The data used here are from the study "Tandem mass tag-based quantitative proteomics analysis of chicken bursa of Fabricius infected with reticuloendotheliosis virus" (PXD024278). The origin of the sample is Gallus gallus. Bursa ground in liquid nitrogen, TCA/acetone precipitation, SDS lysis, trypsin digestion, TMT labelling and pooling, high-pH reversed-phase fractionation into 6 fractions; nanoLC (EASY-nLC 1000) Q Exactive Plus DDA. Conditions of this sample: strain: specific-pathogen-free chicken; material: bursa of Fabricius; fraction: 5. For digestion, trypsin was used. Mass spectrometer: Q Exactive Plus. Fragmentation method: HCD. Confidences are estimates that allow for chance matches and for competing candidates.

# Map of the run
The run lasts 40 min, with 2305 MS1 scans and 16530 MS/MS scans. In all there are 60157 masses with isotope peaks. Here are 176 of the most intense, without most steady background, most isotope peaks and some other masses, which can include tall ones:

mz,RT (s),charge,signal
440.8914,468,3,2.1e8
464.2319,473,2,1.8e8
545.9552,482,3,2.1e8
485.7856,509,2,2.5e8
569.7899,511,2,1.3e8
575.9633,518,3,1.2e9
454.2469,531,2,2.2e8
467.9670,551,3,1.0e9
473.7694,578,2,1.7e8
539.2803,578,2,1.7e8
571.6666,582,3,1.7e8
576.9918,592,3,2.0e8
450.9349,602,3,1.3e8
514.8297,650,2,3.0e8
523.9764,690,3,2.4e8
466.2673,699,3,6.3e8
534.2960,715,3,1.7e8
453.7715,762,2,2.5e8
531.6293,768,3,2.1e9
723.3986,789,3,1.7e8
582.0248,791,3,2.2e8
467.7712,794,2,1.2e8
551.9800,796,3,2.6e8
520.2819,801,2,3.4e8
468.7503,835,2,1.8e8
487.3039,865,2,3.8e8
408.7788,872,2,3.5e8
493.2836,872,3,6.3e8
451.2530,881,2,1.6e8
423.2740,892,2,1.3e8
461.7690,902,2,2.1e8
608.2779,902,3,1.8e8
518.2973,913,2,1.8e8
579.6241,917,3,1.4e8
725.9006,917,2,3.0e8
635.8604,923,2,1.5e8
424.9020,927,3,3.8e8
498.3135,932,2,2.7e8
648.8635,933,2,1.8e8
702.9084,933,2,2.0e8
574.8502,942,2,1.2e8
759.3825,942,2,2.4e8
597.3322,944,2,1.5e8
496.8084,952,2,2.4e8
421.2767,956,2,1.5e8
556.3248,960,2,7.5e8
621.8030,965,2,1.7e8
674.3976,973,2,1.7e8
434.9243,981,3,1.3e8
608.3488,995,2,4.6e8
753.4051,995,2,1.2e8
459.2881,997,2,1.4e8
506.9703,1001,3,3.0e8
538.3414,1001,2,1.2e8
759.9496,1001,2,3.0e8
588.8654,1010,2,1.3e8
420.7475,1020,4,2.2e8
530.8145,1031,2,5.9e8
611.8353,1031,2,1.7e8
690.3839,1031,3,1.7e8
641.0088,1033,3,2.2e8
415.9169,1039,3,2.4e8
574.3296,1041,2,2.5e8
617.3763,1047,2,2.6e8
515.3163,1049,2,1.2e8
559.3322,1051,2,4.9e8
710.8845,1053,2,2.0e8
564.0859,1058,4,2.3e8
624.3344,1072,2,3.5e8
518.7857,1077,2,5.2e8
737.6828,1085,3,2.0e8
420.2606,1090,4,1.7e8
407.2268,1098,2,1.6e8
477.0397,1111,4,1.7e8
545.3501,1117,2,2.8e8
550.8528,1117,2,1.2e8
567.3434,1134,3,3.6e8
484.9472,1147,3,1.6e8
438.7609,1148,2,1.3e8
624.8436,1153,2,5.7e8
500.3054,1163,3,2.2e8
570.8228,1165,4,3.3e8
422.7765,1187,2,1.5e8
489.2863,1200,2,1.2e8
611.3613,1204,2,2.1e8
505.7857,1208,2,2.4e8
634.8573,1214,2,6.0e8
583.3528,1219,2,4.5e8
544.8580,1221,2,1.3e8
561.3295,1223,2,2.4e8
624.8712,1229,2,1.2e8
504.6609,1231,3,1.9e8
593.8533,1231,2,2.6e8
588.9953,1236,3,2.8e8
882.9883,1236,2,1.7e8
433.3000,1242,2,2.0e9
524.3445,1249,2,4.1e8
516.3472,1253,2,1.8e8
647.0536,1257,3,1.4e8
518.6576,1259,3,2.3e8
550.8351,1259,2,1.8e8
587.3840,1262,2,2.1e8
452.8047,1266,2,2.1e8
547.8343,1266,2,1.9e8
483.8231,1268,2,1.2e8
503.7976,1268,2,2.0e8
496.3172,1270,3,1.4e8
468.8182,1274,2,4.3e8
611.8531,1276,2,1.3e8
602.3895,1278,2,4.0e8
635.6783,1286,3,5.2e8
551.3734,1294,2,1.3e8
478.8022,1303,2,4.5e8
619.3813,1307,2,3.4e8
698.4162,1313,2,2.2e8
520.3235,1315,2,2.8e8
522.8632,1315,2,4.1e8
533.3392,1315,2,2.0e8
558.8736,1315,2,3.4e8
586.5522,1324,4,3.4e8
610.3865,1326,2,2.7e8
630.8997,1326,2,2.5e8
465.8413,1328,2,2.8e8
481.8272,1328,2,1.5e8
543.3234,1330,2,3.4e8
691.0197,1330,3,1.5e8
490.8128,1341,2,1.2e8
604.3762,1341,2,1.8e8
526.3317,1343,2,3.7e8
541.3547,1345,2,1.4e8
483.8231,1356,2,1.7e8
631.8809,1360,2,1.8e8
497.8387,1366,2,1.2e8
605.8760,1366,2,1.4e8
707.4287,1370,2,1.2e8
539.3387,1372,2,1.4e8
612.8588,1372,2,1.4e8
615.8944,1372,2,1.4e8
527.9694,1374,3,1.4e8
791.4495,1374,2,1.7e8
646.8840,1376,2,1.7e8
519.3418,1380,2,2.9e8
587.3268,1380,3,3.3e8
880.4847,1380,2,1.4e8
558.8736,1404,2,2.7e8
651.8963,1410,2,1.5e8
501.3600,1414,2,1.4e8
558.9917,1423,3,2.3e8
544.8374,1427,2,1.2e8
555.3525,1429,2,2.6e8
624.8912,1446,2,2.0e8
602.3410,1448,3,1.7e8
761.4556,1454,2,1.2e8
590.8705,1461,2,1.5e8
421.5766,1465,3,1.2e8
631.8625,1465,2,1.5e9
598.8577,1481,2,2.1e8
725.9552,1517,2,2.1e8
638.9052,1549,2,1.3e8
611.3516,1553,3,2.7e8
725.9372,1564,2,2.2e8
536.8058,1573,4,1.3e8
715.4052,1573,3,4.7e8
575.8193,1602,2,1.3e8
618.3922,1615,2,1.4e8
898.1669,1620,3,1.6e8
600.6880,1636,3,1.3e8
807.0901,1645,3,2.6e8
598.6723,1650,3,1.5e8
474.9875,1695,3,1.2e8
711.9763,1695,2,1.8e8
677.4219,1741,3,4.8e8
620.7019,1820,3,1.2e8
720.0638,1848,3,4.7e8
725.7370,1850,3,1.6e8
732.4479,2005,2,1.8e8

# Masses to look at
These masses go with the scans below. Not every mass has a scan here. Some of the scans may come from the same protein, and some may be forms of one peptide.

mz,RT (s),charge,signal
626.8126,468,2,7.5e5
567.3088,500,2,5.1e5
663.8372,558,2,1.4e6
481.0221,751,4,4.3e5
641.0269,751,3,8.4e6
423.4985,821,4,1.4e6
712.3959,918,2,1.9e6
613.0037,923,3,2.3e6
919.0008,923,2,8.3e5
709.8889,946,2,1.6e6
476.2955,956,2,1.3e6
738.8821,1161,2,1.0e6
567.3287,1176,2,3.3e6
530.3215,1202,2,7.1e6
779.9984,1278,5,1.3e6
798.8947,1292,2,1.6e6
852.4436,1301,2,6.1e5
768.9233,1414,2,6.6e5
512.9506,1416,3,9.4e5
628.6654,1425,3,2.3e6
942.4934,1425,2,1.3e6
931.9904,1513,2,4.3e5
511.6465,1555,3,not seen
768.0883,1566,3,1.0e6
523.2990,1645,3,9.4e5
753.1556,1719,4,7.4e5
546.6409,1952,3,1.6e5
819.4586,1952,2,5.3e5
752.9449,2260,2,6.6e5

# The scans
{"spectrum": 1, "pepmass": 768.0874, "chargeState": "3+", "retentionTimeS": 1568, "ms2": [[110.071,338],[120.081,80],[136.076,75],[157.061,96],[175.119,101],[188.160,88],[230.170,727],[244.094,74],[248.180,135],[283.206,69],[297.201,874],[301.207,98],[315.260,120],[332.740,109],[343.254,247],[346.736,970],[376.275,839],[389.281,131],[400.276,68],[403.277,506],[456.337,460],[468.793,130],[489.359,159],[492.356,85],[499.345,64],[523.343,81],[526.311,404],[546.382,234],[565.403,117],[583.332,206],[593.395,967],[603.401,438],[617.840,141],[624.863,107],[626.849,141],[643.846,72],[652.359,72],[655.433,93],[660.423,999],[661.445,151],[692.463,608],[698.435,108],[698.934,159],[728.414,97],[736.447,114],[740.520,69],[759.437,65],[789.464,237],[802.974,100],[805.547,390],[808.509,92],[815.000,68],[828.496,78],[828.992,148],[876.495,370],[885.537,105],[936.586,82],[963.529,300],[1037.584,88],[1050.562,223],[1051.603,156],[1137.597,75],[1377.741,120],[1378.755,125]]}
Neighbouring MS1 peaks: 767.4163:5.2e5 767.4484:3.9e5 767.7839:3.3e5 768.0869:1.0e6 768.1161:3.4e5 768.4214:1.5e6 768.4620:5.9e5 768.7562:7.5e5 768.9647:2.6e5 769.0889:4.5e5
Assignment: [+229.1629]-LIHVIMDNSSSSEGGGLK[+229.1629] (prob. 0.99)
Protein: Lysine-specific demethylase (KDM3B, A0A8V0YN65)
Peak identities: y1 376.275; y2 489.359; y3 546.382; y4 603.401; y5 660.423; y6 789.464; y7 876.495; y8 963.529; y9 1050.562; y10 1137.597; b1 343.254; b2 456.337; b3 593.395; b3^2 297.201; b4 692.463; b4^2 346.736; b5 805.547; b5^2 403.277; b6 936.586; b6^2 468.793; b7^2 526.311; b8^2 583.332; b9^2 626.849; b9-H2O^2 617.840; a1 315.260; a3 565.403; internal-EGG 244.094; H immonium 110.071; whole tag 230.170
Probable co-eluting peptide: [+229.1629]-AVVNDATIFK[+229.1629] (2+), giving b2 400.276; b3 499.345; y2 523.343; b5 728.414; y5 808.509; y7 1037.584

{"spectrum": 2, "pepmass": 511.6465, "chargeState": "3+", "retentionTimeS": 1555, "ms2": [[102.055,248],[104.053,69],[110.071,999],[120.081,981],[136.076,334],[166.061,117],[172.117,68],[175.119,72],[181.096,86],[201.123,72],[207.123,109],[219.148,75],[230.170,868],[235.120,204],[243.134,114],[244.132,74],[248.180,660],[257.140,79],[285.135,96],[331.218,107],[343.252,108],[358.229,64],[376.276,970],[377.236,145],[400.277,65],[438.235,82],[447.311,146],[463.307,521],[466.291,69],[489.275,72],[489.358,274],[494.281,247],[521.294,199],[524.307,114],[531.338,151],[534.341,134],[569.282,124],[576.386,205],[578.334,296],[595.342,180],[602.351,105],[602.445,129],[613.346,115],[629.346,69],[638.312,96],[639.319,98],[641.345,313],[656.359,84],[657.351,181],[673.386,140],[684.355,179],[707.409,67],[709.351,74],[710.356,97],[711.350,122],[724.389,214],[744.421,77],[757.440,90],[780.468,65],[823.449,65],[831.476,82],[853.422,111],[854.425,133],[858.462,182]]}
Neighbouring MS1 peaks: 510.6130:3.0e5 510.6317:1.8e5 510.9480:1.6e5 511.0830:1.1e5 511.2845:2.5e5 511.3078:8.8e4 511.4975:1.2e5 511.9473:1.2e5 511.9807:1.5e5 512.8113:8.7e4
Assignment: [+229.1629]-QMIAANVLSK[+229.1629] (prob. 0.99)
Protein: ATP-dependent RNA helicase DHX8 (DHX8, A0A8V0ZZF5)
Peak identities: y1 376.276; y2 463.307; y3 576.386; y7^2 466.291; b1 358.229; b2 489.275; b3 602.351; b4 673.386; b5 744.421; b6 858.462; b4-NH3 656.359; M immonium 104.053; whole tag 230.170
Probable co-eluting peptide: [+229.1629]-FFAEEVDSK[+229.1629] (3+), giving b2 524.307; y3 578.334; b3 595.342; b4 724.389; b5 853.422

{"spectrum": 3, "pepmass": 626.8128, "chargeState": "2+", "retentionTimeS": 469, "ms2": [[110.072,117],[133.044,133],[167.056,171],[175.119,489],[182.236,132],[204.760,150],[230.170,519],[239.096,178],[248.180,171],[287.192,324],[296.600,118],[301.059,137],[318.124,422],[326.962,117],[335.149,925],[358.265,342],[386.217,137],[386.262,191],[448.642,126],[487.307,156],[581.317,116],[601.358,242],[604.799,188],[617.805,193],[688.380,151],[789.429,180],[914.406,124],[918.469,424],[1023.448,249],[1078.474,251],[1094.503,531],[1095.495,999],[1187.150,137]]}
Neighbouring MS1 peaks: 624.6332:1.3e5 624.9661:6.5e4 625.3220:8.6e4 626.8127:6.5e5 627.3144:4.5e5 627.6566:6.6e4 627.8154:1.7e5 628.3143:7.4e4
Assignment: [+229.1629]-GVTNSTEC[+57.0215]R (prob. 0.99)
Protein: Inactive tyrosine-protein kinase PEAK1 (PEAK1, A0A8V0ZYR6)
Peak identities: y1 175.119; y2 335.149; b1 287.192; b2 386.262; b3 487.307; b4 601.358; b5 688.380; b6 789.429; b7 918.469; y2-NH3 318.124; a2 358.265; parent-H2O^2 617.805; C(cam) immonium 133.044; whole tag 230.170

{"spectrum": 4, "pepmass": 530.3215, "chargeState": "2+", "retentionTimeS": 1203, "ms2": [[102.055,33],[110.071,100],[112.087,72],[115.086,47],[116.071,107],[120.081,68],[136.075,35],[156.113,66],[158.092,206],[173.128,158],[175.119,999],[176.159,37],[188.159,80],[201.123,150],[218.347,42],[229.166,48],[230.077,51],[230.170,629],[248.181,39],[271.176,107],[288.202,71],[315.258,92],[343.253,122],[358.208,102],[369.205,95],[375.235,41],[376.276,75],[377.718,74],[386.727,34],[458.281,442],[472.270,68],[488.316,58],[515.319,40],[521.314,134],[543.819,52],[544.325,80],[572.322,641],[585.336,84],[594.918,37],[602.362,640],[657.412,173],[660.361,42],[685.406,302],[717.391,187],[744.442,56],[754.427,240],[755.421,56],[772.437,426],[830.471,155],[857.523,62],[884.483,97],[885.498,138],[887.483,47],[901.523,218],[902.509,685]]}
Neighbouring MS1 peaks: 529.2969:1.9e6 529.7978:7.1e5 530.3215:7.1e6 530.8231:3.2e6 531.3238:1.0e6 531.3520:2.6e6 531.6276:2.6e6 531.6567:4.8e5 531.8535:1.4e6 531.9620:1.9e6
Assignment: [+229.1629]-IDNISIR (prob. 0.99)
Protein: Peptide-N(4)-(N-acetyl-beta-glucosaminyl)asparagine amidase (NGLY1, Q5ZJM3)
Peak identities: y1 175.119; y2 288.202; y3 375.235; y4 488.316; y5 602.362; y6 717.391; b1 343.253; b2 458.281; b3 572.322; b4 685.406; b5 772.437; y1-NH3 158.092; y2-NH3 271.176; y3-NH3 358.208; y5-NH3 585.336; b5-H2O 754.427; a1 315.258; a3 544.325; a4 657.412; a5 744.442; parent-H2O^2 521.314; internal-IS-CO 173.128; internal-IS 201.123; internal-DN 230.077; R-NH3 immonium 112.087; whole tag 230.170

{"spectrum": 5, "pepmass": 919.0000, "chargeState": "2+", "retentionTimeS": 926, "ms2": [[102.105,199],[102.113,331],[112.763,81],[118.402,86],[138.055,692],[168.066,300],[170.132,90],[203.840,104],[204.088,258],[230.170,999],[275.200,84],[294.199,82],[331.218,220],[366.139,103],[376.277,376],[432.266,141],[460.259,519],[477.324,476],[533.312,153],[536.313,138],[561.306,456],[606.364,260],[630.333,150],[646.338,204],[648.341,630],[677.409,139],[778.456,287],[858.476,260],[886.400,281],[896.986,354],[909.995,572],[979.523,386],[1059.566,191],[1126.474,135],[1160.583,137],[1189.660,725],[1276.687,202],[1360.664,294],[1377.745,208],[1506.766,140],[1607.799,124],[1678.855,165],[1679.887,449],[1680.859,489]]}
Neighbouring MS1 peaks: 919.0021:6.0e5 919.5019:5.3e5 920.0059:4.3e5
Assignment: [+229.1629]-TETSPISNTAETK[+229.1629] (prob. 0.99)
Protein: Lysine-specific demethylase (KDM3B, A0A8V0YN65)
Peak identities: y1 376.277; y2 477.324; y3 606.364; y4 677.409; y5 778.456; y7 979.523; y9 1189.660; y10 1276.687; y11 1377.745; y12 1506.766; b1 331.218; b2 460.259; b3 561.306; b4 648.341; b6 858.476; b8 1059.566; b9 1160.583; b11 1360.664; b4-H2O 630.333; a2 432.266; a3 533.312; parent-H2O^2 909.995; whole tag 230.170

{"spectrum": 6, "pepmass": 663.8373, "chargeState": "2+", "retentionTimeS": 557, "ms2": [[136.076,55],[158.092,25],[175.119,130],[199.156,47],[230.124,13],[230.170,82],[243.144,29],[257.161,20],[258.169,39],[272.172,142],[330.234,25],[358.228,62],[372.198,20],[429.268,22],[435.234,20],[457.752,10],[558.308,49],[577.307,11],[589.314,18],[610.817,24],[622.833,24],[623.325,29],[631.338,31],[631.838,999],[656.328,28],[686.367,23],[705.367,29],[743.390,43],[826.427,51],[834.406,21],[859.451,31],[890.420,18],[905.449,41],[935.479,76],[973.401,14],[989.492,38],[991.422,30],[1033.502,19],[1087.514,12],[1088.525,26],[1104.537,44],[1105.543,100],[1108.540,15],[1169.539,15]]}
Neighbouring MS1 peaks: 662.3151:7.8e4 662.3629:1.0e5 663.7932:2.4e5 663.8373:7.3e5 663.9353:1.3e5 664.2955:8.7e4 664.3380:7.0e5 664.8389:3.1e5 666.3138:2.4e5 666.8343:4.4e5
Assignment: [+229.1629]-QAEQGM[+15.9949]YVR (prob. 0.99)
Protein: Multifunctional protein CAD (CAD, A0A8V0Y227)
Peak identities: y1 175.119; b1 358.228; b2 429.268; b3 558.308; b4 686.367; b5 743.390; b6 890.420; y1-NH3 158.092; y2-NH3 257.161; y5-CH4SO 577.307; y6-CH4SO 705.367; y7-CH4SO 834.406; y8-CH4SO 905.449; b6-CH4SO 826.427; b7-CH4SO 989.492; a1 330.234; parent-CH4SO^2 631.838; Y immonium 136.076; whole tag 230.170

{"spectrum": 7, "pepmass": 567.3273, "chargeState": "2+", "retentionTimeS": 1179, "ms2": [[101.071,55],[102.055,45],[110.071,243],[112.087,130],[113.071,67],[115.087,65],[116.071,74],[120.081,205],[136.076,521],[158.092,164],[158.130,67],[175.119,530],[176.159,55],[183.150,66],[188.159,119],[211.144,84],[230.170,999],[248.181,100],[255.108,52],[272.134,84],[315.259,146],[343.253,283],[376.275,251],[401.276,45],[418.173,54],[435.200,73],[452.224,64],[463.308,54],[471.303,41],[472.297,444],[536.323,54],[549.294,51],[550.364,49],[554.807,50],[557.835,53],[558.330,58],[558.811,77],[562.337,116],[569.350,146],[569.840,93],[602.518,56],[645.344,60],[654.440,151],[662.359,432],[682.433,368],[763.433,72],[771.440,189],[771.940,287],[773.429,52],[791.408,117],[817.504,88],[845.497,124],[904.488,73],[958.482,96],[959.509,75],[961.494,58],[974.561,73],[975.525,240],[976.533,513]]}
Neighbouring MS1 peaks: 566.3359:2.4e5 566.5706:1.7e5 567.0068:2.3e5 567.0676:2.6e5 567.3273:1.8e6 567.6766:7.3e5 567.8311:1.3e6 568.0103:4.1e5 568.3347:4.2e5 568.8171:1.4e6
Assignment: [+229.1629]-LEPLYNR (prob. 0.98)
Protein: ATP-dependent RNA helicase DHX8 (DHX8, A0A8V0ZZF5)
Peak identities: y1 175.119; y3 452.224; y5 662.359; y6 791.408; b1 343.253; b2 472.297; b3 569.350; b4 682.433; b5 845.497; y1-NH3 158.092; y2-NH3 272.134; y3-NH3 435.200; a1 315.259; a4 654.440; a5 817.504; parent-H2O^2 558.330; parent-NH3^2 558.811; internal-PL-CO 183.150; internal-PL 211.144; E immonium 102.055; R-NH3 immonium 112.087; Y immonium 136.076; whole tag 230.170

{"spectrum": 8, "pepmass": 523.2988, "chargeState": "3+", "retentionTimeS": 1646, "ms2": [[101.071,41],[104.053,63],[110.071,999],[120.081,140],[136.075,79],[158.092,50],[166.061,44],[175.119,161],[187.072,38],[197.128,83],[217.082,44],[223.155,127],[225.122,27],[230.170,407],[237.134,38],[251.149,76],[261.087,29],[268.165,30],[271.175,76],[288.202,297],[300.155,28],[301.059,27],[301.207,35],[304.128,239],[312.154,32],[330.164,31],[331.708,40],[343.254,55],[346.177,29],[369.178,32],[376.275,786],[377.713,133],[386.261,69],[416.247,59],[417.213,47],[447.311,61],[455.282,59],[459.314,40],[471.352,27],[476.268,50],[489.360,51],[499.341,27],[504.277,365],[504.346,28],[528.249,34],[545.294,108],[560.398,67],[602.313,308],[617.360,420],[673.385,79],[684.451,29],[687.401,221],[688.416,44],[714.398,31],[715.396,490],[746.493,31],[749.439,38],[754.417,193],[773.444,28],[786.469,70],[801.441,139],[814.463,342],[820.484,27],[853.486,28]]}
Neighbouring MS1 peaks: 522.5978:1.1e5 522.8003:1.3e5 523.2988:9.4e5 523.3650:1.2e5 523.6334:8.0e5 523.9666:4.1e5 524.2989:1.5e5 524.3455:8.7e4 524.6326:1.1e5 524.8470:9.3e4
Assignment: [+229.1629]-WEGLVHISELR (prob. 0.99)
Protein: ATP-dependent RNA helicase DHX8 (DHX8, A0A8V0ZZF5)
Peak identities: y1 175.119; y2 288.202; y4 504.277; y5 617.360; y6 754.417; y6^2 377.713; y7 853.486; b1 416.247; b2 545.294; b3 602.313; b4 715.396; b5 814.463; b6^2 476.268; y1-NH3 158.092; y2-NH3 271.175; a4 687.401; a5 786.469; internal-EG 187.072; internal-SE 217.082; internal-HI-CO 223.155; internal-VH 237.134; internal-HI 251.149; internal-EGL 300.155; internal-ISE-H2O 312.154; internal-ISE 330.164; H immonium 110.071; whole tag 230.170

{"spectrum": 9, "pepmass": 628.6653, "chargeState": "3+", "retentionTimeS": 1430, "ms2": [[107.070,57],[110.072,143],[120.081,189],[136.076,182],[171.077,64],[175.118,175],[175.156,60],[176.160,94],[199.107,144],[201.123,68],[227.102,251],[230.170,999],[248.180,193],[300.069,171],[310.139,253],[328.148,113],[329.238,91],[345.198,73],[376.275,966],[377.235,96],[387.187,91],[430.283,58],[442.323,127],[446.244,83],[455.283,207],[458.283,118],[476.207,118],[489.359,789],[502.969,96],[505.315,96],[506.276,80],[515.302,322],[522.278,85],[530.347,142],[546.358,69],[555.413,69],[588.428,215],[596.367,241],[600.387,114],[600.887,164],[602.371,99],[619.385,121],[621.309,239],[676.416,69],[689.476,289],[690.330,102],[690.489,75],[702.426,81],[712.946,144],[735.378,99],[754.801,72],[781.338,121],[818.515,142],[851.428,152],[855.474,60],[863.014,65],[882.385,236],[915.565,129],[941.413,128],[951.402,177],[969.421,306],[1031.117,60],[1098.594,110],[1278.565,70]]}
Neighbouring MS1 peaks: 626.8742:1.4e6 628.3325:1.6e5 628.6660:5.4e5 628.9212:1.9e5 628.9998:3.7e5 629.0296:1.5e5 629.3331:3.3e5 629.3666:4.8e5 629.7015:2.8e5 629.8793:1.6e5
Assignment: [+229.1629]-FEDC[+57.0215]TSPETVIK[+229.1629] (prob. 0.99)
Protein: ATP-dependent RNA helicase DHX8 (DHX8, A0A8V0ZZF5)
Peak identities: y1 376.275; y2 489.359; y3 588.428; y4 689.476; y5 818.515; y6 915.565; y6^2 458.283; b1 377.235; b2 506.276; b3 621.309; b4 781.338; b5 882.385; b6 969.421; b6-H2O 951.402; b9-H2O 1278.565; internal-PET-H2O 310.139; internal-PET 328.148; F immonium 120.081; whole tag 230.170

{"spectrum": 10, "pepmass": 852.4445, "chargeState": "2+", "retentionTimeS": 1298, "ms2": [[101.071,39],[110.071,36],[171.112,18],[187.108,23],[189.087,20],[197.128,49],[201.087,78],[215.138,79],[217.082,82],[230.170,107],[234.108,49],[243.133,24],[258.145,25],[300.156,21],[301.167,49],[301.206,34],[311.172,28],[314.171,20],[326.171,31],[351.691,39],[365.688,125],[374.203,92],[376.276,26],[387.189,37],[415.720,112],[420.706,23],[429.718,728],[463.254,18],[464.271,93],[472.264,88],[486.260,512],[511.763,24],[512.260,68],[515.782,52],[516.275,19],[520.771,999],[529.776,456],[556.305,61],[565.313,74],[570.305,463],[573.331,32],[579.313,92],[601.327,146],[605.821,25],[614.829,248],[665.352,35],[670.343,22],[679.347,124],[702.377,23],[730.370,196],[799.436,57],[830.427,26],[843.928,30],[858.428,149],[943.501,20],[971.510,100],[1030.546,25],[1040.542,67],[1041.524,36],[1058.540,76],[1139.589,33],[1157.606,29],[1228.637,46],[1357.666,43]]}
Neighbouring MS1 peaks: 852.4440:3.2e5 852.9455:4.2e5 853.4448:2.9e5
Assignment: unassigned

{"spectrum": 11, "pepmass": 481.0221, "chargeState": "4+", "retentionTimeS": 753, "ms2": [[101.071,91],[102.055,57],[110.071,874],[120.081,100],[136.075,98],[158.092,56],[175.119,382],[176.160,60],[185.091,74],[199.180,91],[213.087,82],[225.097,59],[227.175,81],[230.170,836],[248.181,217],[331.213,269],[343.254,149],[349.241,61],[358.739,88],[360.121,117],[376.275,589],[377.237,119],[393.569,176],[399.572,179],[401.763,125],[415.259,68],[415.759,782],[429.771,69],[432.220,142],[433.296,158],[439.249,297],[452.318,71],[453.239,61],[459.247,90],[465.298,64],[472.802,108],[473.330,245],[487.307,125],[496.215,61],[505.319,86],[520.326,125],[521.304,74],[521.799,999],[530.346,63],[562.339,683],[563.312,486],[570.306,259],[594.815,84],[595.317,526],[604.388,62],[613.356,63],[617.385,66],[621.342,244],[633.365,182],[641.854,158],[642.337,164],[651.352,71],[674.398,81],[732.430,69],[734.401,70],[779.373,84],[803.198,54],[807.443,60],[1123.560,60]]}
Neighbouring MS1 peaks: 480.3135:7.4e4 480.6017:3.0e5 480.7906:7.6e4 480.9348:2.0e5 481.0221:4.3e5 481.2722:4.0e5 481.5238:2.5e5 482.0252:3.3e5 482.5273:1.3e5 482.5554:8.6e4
Assignment: [+229.1629]-EK[+229.1629]NPDM[+15.9949]VAGEK[+229.1629] (prob. 0.99)
Protein: Eukaryotic translation initiation factor 2 subunit 2 (EIF2B, Q9DEQ6)
Peak identities: y1 376.275; y2 505.319; y3 562.339; b2^2 358.739; b3^2 415.759; b5^2 521.799; b6^2 595.317; y2-H2O 487.307; internal-PDM[+15.9949] 360.121; E immonium 102.055; whole tag 230.170

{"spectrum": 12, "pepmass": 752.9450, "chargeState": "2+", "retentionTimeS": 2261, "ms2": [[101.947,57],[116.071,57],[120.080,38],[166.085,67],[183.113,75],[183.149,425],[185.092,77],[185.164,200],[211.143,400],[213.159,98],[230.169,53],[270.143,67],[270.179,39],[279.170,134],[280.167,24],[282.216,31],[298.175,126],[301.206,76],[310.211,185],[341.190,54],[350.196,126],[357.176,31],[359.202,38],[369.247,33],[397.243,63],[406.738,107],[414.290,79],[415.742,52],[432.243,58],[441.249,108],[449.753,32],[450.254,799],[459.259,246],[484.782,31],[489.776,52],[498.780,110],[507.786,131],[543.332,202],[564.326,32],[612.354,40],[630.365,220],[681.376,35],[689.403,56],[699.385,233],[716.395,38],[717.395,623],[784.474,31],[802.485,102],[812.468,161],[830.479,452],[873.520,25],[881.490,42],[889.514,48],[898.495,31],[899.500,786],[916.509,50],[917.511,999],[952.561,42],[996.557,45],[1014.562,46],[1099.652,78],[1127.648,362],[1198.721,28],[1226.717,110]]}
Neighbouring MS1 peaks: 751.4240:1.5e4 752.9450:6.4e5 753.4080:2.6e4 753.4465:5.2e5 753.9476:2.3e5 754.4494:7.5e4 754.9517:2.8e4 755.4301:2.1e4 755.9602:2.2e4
Assignment: [+229.1629]-ALESSISPIVIF (prob. 0.99)
Protein: RuvB-like helicase (RUVBL1, A0A8V1AE58)
Peak identities: y1 166.085; y2 279.170; b1 301.206; b2 414.290; b3 543.332; b4 630.365; b5 717.395; b6 830.479; b7 917.511; b8 1014.562; b9 1127.648; b10 1226.717; b4-H2O 612.354; b5-H2O 699.385; b6-H2O 812.468; b7-H2O 899.500; b8-H2O 996.557; a5 689.403; a6 802.485; a7 889.514; a9 1099.652; a10 1198.721; internal-PI-CO 183.149; internal-SP 185.092; internal-IV-CO 185.164; internal-PI 211.143; internal-IV 213.159; internal-ISP-H2O 280.167; internal-ISP 298.175; internal-PIV 310.211; internal-SPIV 397.243; F immonium 120.080; whole tag 230.169

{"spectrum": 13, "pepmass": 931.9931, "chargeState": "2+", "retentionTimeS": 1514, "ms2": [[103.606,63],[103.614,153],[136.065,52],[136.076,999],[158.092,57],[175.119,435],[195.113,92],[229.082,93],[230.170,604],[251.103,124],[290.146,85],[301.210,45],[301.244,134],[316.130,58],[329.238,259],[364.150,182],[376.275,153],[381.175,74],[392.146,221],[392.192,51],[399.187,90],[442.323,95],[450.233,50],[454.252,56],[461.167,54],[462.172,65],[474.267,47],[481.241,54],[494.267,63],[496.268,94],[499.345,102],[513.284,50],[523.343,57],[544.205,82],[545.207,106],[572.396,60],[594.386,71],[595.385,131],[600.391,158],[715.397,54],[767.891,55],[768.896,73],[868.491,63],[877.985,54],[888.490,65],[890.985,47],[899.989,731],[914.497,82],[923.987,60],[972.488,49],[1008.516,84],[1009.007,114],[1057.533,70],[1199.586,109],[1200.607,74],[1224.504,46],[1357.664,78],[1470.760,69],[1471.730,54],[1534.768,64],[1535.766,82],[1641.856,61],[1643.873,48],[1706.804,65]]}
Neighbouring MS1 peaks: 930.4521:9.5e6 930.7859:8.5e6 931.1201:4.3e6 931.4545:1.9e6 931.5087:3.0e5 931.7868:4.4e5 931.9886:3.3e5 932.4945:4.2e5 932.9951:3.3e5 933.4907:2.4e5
Assignment: [+229.1629]-VLGTPVASIEM[+15.9949]TEDR (prob. 0.90)
Protein: Multifunctional protein CAD (CAD, A0A8V0Y227)
Peak identities: y1 175.119; y2 290.146; b1 329.238; b2 442.323; b3 499.345; b4 600.391; y1-NH3 158.092; y11-CH4SO 1199.586; y13-CH4SO 1357.664; a1 301.244; a4 572.396; parent-CH4SO^2 899.989; whole tag 230.170

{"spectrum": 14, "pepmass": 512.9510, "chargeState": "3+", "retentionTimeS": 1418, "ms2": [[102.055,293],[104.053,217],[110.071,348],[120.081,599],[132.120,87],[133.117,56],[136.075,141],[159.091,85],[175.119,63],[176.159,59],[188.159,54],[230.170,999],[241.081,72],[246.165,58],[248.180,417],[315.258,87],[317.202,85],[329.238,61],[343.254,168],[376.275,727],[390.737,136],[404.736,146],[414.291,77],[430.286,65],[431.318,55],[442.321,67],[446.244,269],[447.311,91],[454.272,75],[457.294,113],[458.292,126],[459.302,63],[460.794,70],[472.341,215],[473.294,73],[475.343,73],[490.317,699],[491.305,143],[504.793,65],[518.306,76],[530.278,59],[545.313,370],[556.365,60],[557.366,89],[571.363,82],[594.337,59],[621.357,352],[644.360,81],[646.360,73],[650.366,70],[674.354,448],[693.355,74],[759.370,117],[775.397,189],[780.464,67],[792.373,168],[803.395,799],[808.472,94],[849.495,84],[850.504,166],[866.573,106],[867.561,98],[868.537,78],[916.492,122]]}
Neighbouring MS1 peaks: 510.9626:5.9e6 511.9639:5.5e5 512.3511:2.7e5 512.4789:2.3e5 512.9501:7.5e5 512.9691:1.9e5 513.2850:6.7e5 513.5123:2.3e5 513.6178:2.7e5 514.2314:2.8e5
Assignment: [+229.1629]-SEVEELMNK[+229.1629] (prob. 0.99)
Protein: Rho GTPase-activating protein 10 (ARHGAP10, A0A8V0XLZ2)
Peak identities: y1 376.275; y2 490.317; y3 621.357; b1 317.202; b2 446.244; b3 545.313; b4 674.354; b5 803.395; y2-NH3 473.294; a4 646.360; a5 775.397; E immonium 102.055; M immonium 104.053; whole tag 230.170

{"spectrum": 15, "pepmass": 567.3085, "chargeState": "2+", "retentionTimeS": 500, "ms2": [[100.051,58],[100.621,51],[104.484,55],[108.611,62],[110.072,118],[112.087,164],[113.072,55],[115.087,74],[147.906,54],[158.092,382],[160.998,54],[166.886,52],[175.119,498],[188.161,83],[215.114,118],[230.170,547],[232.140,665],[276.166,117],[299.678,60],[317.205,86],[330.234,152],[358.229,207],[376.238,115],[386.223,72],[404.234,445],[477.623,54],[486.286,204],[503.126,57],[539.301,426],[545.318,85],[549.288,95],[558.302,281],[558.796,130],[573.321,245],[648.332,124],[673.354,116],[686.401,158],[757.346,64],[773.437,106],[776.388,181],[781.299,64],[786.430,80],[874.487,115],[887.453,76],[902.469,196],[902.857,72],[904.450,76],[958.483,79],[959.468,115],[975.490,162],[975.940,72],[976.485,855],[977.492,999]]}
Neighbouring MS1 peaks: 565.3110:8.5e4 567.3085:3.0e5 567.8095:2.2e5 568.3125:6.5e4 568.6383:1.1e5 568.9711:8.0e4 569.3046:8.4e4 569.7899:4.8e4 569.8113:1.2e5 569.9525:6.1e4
Assignment: [+229.1629]-QQSLSEGR (prob. 0.99)
Protein: Peptide-N(4)-(N-acetyl-beta-glucosaminyl)asparagine amidase (NGLY1, Q5ZJM3)
Peak identities: y1 175.119; y2 232.140; y6 648.332; y7 776.388; b1 358.229; b2 486.286; b3 573.321; b4 686.401; b5 773.437; b6 902.469; y1-NH3 158.092; y2-NH3 215.114; a1 330.234; a3 545.318; a6 874.487; parent-H2O^2 558.302; parent-NH3^2 558.796; R-NH3 immonium 112.087; whole tag 230.170

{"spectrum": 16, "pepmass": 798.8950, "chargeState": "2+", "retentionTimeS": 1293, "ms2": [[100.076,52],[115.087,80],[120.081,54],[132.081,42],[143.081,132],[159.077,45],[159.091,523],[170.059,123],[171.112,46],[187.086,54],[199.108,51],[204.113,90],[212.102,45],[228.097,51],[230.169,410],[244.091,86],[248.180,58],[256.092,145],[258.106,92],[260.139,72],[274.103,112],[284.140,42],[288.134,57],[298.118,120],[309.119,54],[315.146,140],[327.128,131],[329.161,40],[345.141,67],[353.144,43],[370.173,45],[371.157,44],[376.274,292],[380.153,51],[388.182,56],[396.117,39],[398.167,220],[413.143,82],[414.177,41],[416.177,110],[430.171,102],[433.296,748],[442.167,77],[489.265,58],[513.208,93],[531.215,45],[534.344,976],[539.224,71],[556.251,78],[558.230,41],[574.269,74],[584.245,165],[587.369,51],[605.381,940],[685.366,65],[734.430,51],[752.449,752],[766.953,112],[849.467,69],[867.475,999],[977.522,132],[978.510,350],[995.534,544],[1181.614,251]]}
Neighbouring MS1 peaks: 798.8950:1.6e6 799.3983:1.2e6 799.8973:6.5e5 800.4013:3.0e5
Assignment: AADGTWQDFATGK[+229.1629] (prob. 0.99)
Protein: Transthyretin (TTR, P27731)
Peak identities: y1 376.274; y2 433.296; y3 534.344; y4 605.381; y5 752.449; y6 867.475; y7 995.534; y8 1181.614; b2 143.081; b3 258.106; b5 416.177; y4-H2O 587.369; y6-H2O 849.467; y7-H2O 977.522; y7-NH3 978.510; y7-H2O^2 489.265; b5-H2O 398.167; b6-H2O 584.245; a2 115.087; a5 388.182; internal-GT 159.077; internal-QD 244.091; internal-DGT-H2O 256.092; internal-TW-CO 260.139; internal-DGT 274.103; internal-TW 288.134; internal-WQ 315.146; internal-ADGT 345.141; internal-WQD 430.171; internal-TWQD 531.215; F immonium 120.081; W immonium 159.091; whole tag 230.169

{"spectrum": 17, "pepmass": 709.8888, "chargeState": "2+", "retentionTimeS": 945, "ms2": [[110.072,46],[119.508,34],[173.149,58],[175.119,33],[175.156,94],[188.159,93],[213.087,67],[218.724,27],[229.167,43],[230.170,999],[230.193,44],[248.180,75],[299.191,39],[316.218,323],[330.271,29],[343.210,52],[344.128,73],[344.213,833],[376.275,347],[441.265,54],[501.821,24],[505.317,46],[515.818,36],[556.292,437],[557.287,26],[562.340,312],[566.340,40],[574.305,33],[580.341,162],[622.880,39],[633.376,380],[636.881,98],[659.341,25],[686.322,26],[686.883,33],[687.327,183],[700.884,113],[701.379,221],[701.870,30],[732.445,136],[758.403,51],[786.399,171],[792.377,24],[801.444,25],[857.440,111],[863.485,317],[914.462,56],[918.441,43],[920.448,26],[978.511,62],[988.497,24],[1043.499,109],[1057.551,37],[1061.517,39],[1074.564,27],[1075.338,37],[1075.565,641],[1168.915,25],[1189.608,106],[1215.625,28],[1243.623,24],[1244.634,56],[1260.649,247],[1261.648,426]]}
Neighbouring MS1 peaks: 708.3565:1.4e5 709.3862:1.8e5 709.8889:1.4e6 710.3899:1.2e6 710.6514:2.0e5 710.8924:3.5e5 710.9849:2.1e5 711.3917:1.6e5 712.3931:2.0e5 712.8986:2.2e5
Relative to scan 11, this peptide measures about 502.30 Da lighter. Recurring here: that scan's y1, y2 and y3.
Assignment: [+229.1629]-NPDMVAGEK[+229.1629] (prob. 0.99)
Protein: Eukaryotic translation initiation factor 2 subunit 2 (EIF2B, Q9DEQ6)
Peak identities: y1 376.275; y2 505.317; y3 562.340; y4 633.376; y5 732.445; y6 863.485; y7 978.511; y8 1075.565; b1 344.213; b2 441.265; b3 556.292; b4 687.327; b5 786.399; b6 857.440; b7 914.462; b8 1043.499; y8-H2O 1057.551; a1 316.218; a4 659.341; a5 758.403; parent-H2O^2 700.884; parent-NH3^2 701.379; internal-PD 213.087; internal-PDM 344.128; whole tag 230.170

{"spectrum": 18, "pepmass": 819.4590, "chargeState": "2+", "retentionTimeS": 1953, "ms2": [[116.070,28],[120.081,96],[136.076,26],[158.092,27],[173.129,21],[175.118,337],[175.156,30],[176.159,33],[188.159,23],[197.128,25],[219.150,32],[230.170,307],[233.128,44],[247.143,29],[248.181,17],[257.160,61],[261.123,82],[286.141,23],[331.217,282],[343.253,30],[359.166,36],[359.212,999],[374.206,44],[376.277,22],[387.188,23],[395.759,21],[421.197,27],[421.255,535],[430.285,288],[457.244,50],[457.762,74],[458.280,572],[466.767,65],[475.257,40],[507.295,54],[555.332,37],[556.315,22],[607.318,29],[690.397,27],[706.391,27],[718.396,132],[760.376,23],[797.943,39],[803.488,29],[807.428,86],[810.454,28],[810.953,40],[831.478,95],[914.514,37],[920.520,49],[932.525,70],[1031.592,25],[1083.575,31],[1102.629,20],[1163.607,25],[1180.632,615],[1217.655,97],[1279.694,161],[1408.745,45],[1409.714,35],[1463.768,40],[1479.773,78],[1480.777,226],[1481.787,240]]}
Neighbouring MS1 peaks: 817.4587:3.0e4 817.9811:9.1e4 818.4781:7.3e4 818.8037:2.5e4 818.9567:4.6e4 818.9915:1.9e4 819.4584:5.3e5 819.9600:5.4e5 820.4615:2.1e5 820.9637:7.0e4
Assignment: [+229.1629]-EVPYLTVADFVR (prob. 0.99)
Protein: Inactive tyrosine-protein kinase PEAK1 (PEAK1, A0A8V0ZYR6)
Peak identities: y1 175.118; y3 421.255; y5 607.318; y6 706.391; y7 807.428; y8 920.520; y9 1083.575; y10 1180.632; y11 1279.694; b1 359.212; b2 458.280; b3 555.332; b4 718.396; b5 831.478; b6 932.525; b7 1031.592; b8 1102.629; b9 1217.655; y1-NH3 158.092; y2-NH3 257.160; y10-NH3 1163.607; b6-H2O 914.514; a1 331.217; a2 430.285; a4 690.397; a5 803.488; parent-H2O^2 810.454; internal-VP 197.128; internal-FV-CO 219.150; internal-PY-CO 233.128; internal-FV 247.143; internal-PY 261.123; internal-VAD 286.141; internal-PYL 374.206; internal-TVAD 387.188; internal-PYLT 475.257; F immonium 120.081; Y immonium 136.076; whole tag 230.170; parent-H2O^2 13C 810.953

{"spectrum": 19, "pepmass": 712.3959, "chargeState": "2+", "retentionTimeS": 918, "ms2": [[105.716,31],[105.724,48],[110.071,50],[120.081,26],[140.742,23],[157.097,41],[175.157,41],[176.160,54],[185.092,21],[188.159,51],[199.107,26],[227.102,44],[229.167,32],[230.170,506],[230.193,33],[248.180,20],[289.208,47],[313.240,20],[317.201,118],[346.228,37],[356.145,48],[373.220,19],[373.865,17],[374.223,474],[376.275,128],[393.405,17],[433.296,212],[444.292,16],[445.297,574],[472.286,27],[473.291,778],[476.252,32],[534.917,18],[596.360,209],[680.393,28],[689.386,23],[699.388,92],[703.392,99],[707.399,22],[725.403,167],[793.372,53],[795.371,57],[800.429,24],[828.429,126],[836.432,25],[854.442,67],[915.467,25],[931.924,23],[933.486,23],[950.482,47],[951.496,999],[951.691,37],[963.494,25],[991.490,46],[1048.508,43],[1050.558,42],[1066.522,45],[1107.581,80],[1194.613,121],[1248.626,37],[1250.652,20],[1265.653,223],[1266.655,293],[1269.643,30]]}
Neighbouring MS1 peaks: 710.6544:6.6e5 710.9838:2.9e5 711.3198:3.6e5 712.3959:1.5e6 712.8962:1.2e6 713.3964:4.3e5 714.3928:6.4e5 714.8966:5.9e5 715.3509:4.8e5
Assignment: [+229.1629]-SGVPEEYGK[+229.1629] (prob. 0.99)
Protein: 2',3'-cyclic-nucleotide 3'-phosphodiesterase (CNP, A0A8V0ZSX0)
Peak identities: y1 376.275; y2 433.296; y3 596.360; y4 725.403; y5 854.442; y6 951.496; y6^2 476.252; y7 1050.558; y8 1107.581; b1 317.201; b2 374.223; b3 473.291; b5 699.388; b6 828.429; b7 991.490; b8 1048.508; y4-H2O 707.399; y5-H2O 836.432; y6-H2O 933.486; a1 289.208; a2 346.228; a3 445.297; a6 800.429; a7 963.494; parent-H2O^2 703.392; internal-GV 157.097; internal-PE-CO 199.107; internal-PE 227.102; internal-PEE 356.145; whole tag 230.170

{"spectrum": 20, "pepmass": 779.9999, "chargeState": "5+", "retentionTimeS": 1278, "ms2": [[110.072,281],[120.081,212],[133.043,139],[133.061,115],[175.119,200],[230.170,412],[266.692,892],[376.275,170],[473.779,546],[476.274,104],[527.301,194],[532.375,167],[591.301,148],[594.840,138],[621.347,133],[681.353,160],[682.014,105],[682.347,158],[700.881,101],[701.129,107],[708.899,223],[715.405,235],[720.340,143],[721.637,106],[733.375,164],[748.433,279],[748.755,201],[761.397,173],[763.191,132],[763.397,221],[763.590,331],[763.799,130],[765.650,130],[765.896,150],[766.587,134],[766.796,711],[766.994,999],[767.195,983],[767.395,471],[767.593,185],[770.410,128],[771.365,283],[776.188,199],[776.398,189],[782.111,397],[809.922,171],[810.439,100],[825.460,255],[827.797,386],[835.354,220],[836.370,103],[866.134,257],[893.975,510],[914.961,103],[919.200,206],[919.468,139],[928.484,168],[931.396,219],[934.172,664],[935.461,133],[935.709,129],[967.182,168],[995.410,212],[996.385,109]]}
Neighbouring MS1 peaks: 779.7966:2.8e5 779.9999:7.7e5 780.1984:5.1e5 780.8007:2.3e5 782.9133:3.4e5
Assignment: [+229.1629]-M[+15.9949]VDENC[+57.0215]VGFDHTVK[+229.1629]PASDVELETPTDK[+229.1629]R as its M+3 isotope (prob. 0.80); alternatively [+229.1629]-M[+15.9949]VDEN[+0.9840]C[+57.0215]VGFDHTVK[+229.1629]PASDVELETPTDK[+229.1629]R as its M+2 isotope (prob. 0.20)
Protein: Multifunctional protein CAD (CAD, A0A8V0Y227)
Peak identities for the leading candidate: y1 175.119; y2 532.375; y2^2 266.692; y6^2 473.779; y8^2 594.840; y10^2 708.899; y12^2 809.922; y14^2 893.975; y15^3 715.405; y16^3 748.433; y17^3 782.111; y18^3 827.797; y19^3 866.134; y21^3 934.172; y22^3 967.182; b2 476.274; b3 591.301; b4 720.340; b3-CH4SO 527.301; H immonium 110.072; F immonium 120.081; C(cam) immonium 133.043; whole tag 230.170

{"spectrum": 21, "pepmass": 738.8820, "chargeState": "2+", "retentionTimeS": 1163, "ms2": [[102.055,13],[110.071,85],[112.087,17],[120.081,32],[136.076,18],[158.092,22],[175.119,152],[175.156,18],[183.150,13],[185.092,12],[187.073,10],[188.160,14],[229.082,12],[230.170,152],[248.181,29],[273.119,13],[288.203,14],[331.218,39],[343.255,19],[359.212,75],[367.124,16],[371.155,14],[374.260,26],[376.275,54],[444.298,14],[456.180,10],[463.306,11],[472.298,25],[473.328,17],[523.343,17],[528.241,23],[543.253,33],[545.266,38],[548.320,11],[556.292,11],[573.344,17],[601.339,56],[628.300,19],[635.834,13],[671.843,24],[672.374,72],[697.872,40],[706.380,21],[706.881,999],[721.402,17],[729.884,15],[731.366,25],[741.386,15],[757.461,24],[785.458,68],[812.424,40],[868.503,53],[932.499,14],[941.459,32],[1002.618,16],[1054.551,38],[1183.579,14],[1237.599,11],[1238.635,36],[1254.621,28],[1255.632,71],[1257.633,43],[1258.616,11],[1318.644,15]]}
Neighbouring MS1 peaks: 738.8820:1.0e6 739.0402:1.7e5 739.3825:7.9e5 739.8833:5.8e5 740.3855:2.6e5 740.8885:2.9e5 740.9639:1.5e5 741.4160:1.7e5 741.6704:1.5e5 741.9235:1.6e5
Assignment: [+229.1629]-ELEALM[+15.9949]PSADR (prob. 0.99)
Protein: ATP-dependent RNA helicase DHX8 (DHX8, A0A8V0ZZF5)
Peak identities: y1 175.119; y5 545.266; b1 359.212; b2 472.298; b3 601.339; b4 672.374; b5 785.458; b6 932.499; y1-NH3 158.092; y2-NH3 273.119; y5-NH3 528.241; y6-CH4SO 628.300; y7-CH4SO 741.386; y8-CH4SO 812.424; y10-CH4SO 1054.551; a1 331.218; a2 444.298; a3 573.344; a5 757.461; parent-CH4SO^2 706.881; internal-PSAD 371.155; E immonium 102.055; R-NH3 immonium 112.087; whole tag 230.170

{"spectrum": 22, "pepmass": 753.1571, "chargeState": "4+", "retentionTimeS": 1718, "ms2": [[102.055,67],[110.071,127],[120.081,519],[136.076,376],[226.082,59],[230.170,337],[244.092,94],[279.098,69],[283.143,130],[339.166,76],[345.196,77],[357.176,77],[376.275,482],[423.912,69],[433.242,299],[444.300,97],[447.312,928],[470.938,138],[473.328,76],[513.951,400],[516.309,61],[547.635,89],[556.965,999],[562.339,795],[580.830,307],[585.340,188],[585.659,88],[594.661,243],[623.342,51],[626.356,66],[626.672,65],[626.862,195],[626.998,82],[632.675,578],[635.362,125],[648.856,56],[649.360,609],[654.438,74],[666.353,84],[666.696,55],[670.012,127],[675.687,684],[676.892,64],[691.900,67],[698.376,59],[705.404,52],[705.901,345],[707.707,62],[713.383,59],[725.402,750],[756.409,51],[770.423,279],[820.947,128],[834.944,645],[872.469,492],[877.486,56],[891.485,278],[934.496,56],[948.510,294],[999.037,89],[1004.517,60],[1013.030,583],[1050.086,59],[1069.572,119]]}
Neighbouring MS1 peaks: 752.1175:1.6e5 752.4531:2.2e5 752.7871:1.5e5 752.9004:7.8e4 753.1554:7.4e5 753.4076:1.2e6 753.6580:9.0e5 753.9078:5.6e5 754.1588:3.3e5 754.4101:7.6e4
Assignment: [+229.1629]-DSIEK[+229.1629]EHIEEINELFYDAK[+229.1629] (prob. 0.99)
Protein: RuvB-like helicase (RUVBL1, A0A8V1AE58)
Peak identities: y1 376.275; y2 447.312; y3 562.339; y4 725.402; y5 872.469; b1 345.196; b5^2 516.309; b6^2 580.830; b7^2 649.360; b7^3 433.242; b8^2 705.901; b8^3 470.938; b9^2 770.423; b9^3 513.951; b10^2 834.944; b10^3 556.965; b11^2 891.485; b11^3 594.661; b12^2 948.510; b12^3 632.675; b13^2 1013.030; b13^3 675.687; b14^2 1069.572; b14^3 713.383; b13-NH3^2 1004.517; internal-NE-H2O 226.082; internal-NE 244.092; internal-YD 279.098; internal-EIN-H2O 339.166; internal-EIN 357.176; E immonium 102.055; H immonium 110.071; F immonium 120.081; Y immonium 136.076; whole tag 230.170

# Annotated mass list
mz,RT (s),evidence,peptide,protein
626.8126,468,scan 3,[+229.1629]-GVTNSTEC[+57.0215]R,PEAK1
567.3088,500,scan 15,[+229.1629]-QQSLSEGR,NGLY1
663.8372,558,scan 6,[+229.1629]-QAEQGM[+15.9949]YVR,CAD
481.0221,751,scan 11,[+229.1629]-EK[+229.1629]NPDM[+15.9949]VAGEK[+229.1629],EIF2B
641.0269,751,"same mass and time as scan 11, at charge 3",[+229.1629]-EK[+229.1629]NPDM[+15.9949]VAGEK[+229.1629],EIF2B
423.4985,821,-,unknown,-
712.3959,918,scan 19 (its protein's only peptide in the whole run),[+229.1629]-SGVPEEYGK[+229.1629],CNP (rests on one peptide)
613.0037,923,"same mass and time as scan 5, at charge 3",[+229.1629]-TETSPISNTAETK[+229.1629],KDM3B
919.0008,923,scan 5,[+229.1629]-TETSPISNTAETK[+229.1629],KDM3B
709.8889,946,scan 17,[+229.1629]-NPDMVAGEK[+229.1629],EIF2B
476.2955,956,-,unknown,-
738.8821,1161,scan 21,[+229.1629]-ELEALM[+15.9949]PSADR,DHX8
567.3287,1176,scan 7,[+229.1629]-LEPLYNR,DHX8
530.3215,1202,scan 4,[+229.1629]-IDNISIR,NGLY1
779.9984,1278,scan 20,[+229.1629]-M[+15.9949]VDENC[+57.0215]VGFDHTVK[+229.1629]PASDVELETPTDK[+229.1629]R as its M+3 isotope (uncertain),CAD
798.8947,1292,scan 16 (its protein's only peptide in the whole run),AADGTWQDFATGK[+229.1629],TTR (rests on one peptide)
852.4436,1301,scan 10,unknown,-
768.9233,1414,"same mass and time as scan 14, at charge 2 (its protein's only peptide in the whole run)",[+229.1629]-SEVEELMNK[+229.1629],ARHGAP10 (rests on one peptide)
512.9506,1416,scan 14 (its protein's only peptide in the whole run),[+229.1629]-SEVEELMNK[+229.1629],ARHGAP10 (rests on one peptide)
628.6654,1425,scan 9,[+229.1629]-FEDC[+57.0215]TSPETVIK[+229.1629],DHX8
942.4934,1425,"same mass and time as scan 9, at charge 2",[+229.1629]-FEDC[+57.0215]TSPETVIK[+229.1629],DHX8
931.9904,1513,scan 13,[+229.1629]-VLGTPVASIEM[+15.9949]TEDR,CAD
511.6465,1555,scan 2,[+229.1629]-QMIAANVLSK[+229.1629],DHX8
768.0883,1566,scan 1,[+229.1629]-LIHVIMDNSSSSEGGGLK[+229.1629],KDM3B
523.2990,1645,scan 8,[+229.1629]-WEGLVHISELR,DHX8
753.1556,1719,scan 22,[+229.1629]-DSIEK[+229.1629]EHIEEINELFYDAK[+229.1629],RUVBL1
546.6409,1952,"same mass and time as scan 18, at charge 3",[+229.1629]-EVPYLTVADFVR,PEAK1
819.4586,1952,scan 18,[+229.1629]-EVPYLTVADFVR,PEAK1
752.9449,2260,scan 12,[+229.1629]-ALESSISPIVIF,RUVBL1

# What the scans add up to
- Scans 1 and 5: 2 peptides of Lysine-specific demethylase (KDM3B, A0A8V0YN65). These scans cover residues 275-292 and 1208-1220 of its 1774 residues.
- Scans 2, 7, 8, 9 and 21: 5 peptides of ATP-dependent RNA helicase DHX8 (DHX8, A0A8V0ZZF5). These scans cover residues 131-141, 258-268, 371-380, 615-626 and 1165-1171 of its 1187 residues.
- Scans 3 and 18: 2 peptides of Inactive tyrosine-protein kinase PEAK1 (PEAK1, A0A8V0ZYR6). These scans cover residues 692-700 and 1506-1517 of its 1787 residues.
- Scans 4 and 15: 2 peptides of Peptide-N(4)-(N-acetyl-beta-glucosaminyl)asparagine amidase (NGLY1, Q5ZJM3). These scans cover residues 418-425 and 561-567 of its 651 residues.
- Scans 6, 13 and 20: 3 peptides of Multifunctional protein CAD (CAD, A0A8V0Y227). These scans cover residues 595-609, 877-904 and 2330-2338 of its 2349 residues.
- Scans 11 and 17: 2 peptides of Eukaryotic translation initiation factor 2 subunit 2 (EIF2B, Q9DEQ6). These scans cover residues 190-200 of its 334 residues.
- Scans 12 and 22: 2 peptides of RuvB-like helicase (RUVBL1, A0A8V1AE58). These scans cover residues 318-329 and 423-441 of its 478 residues.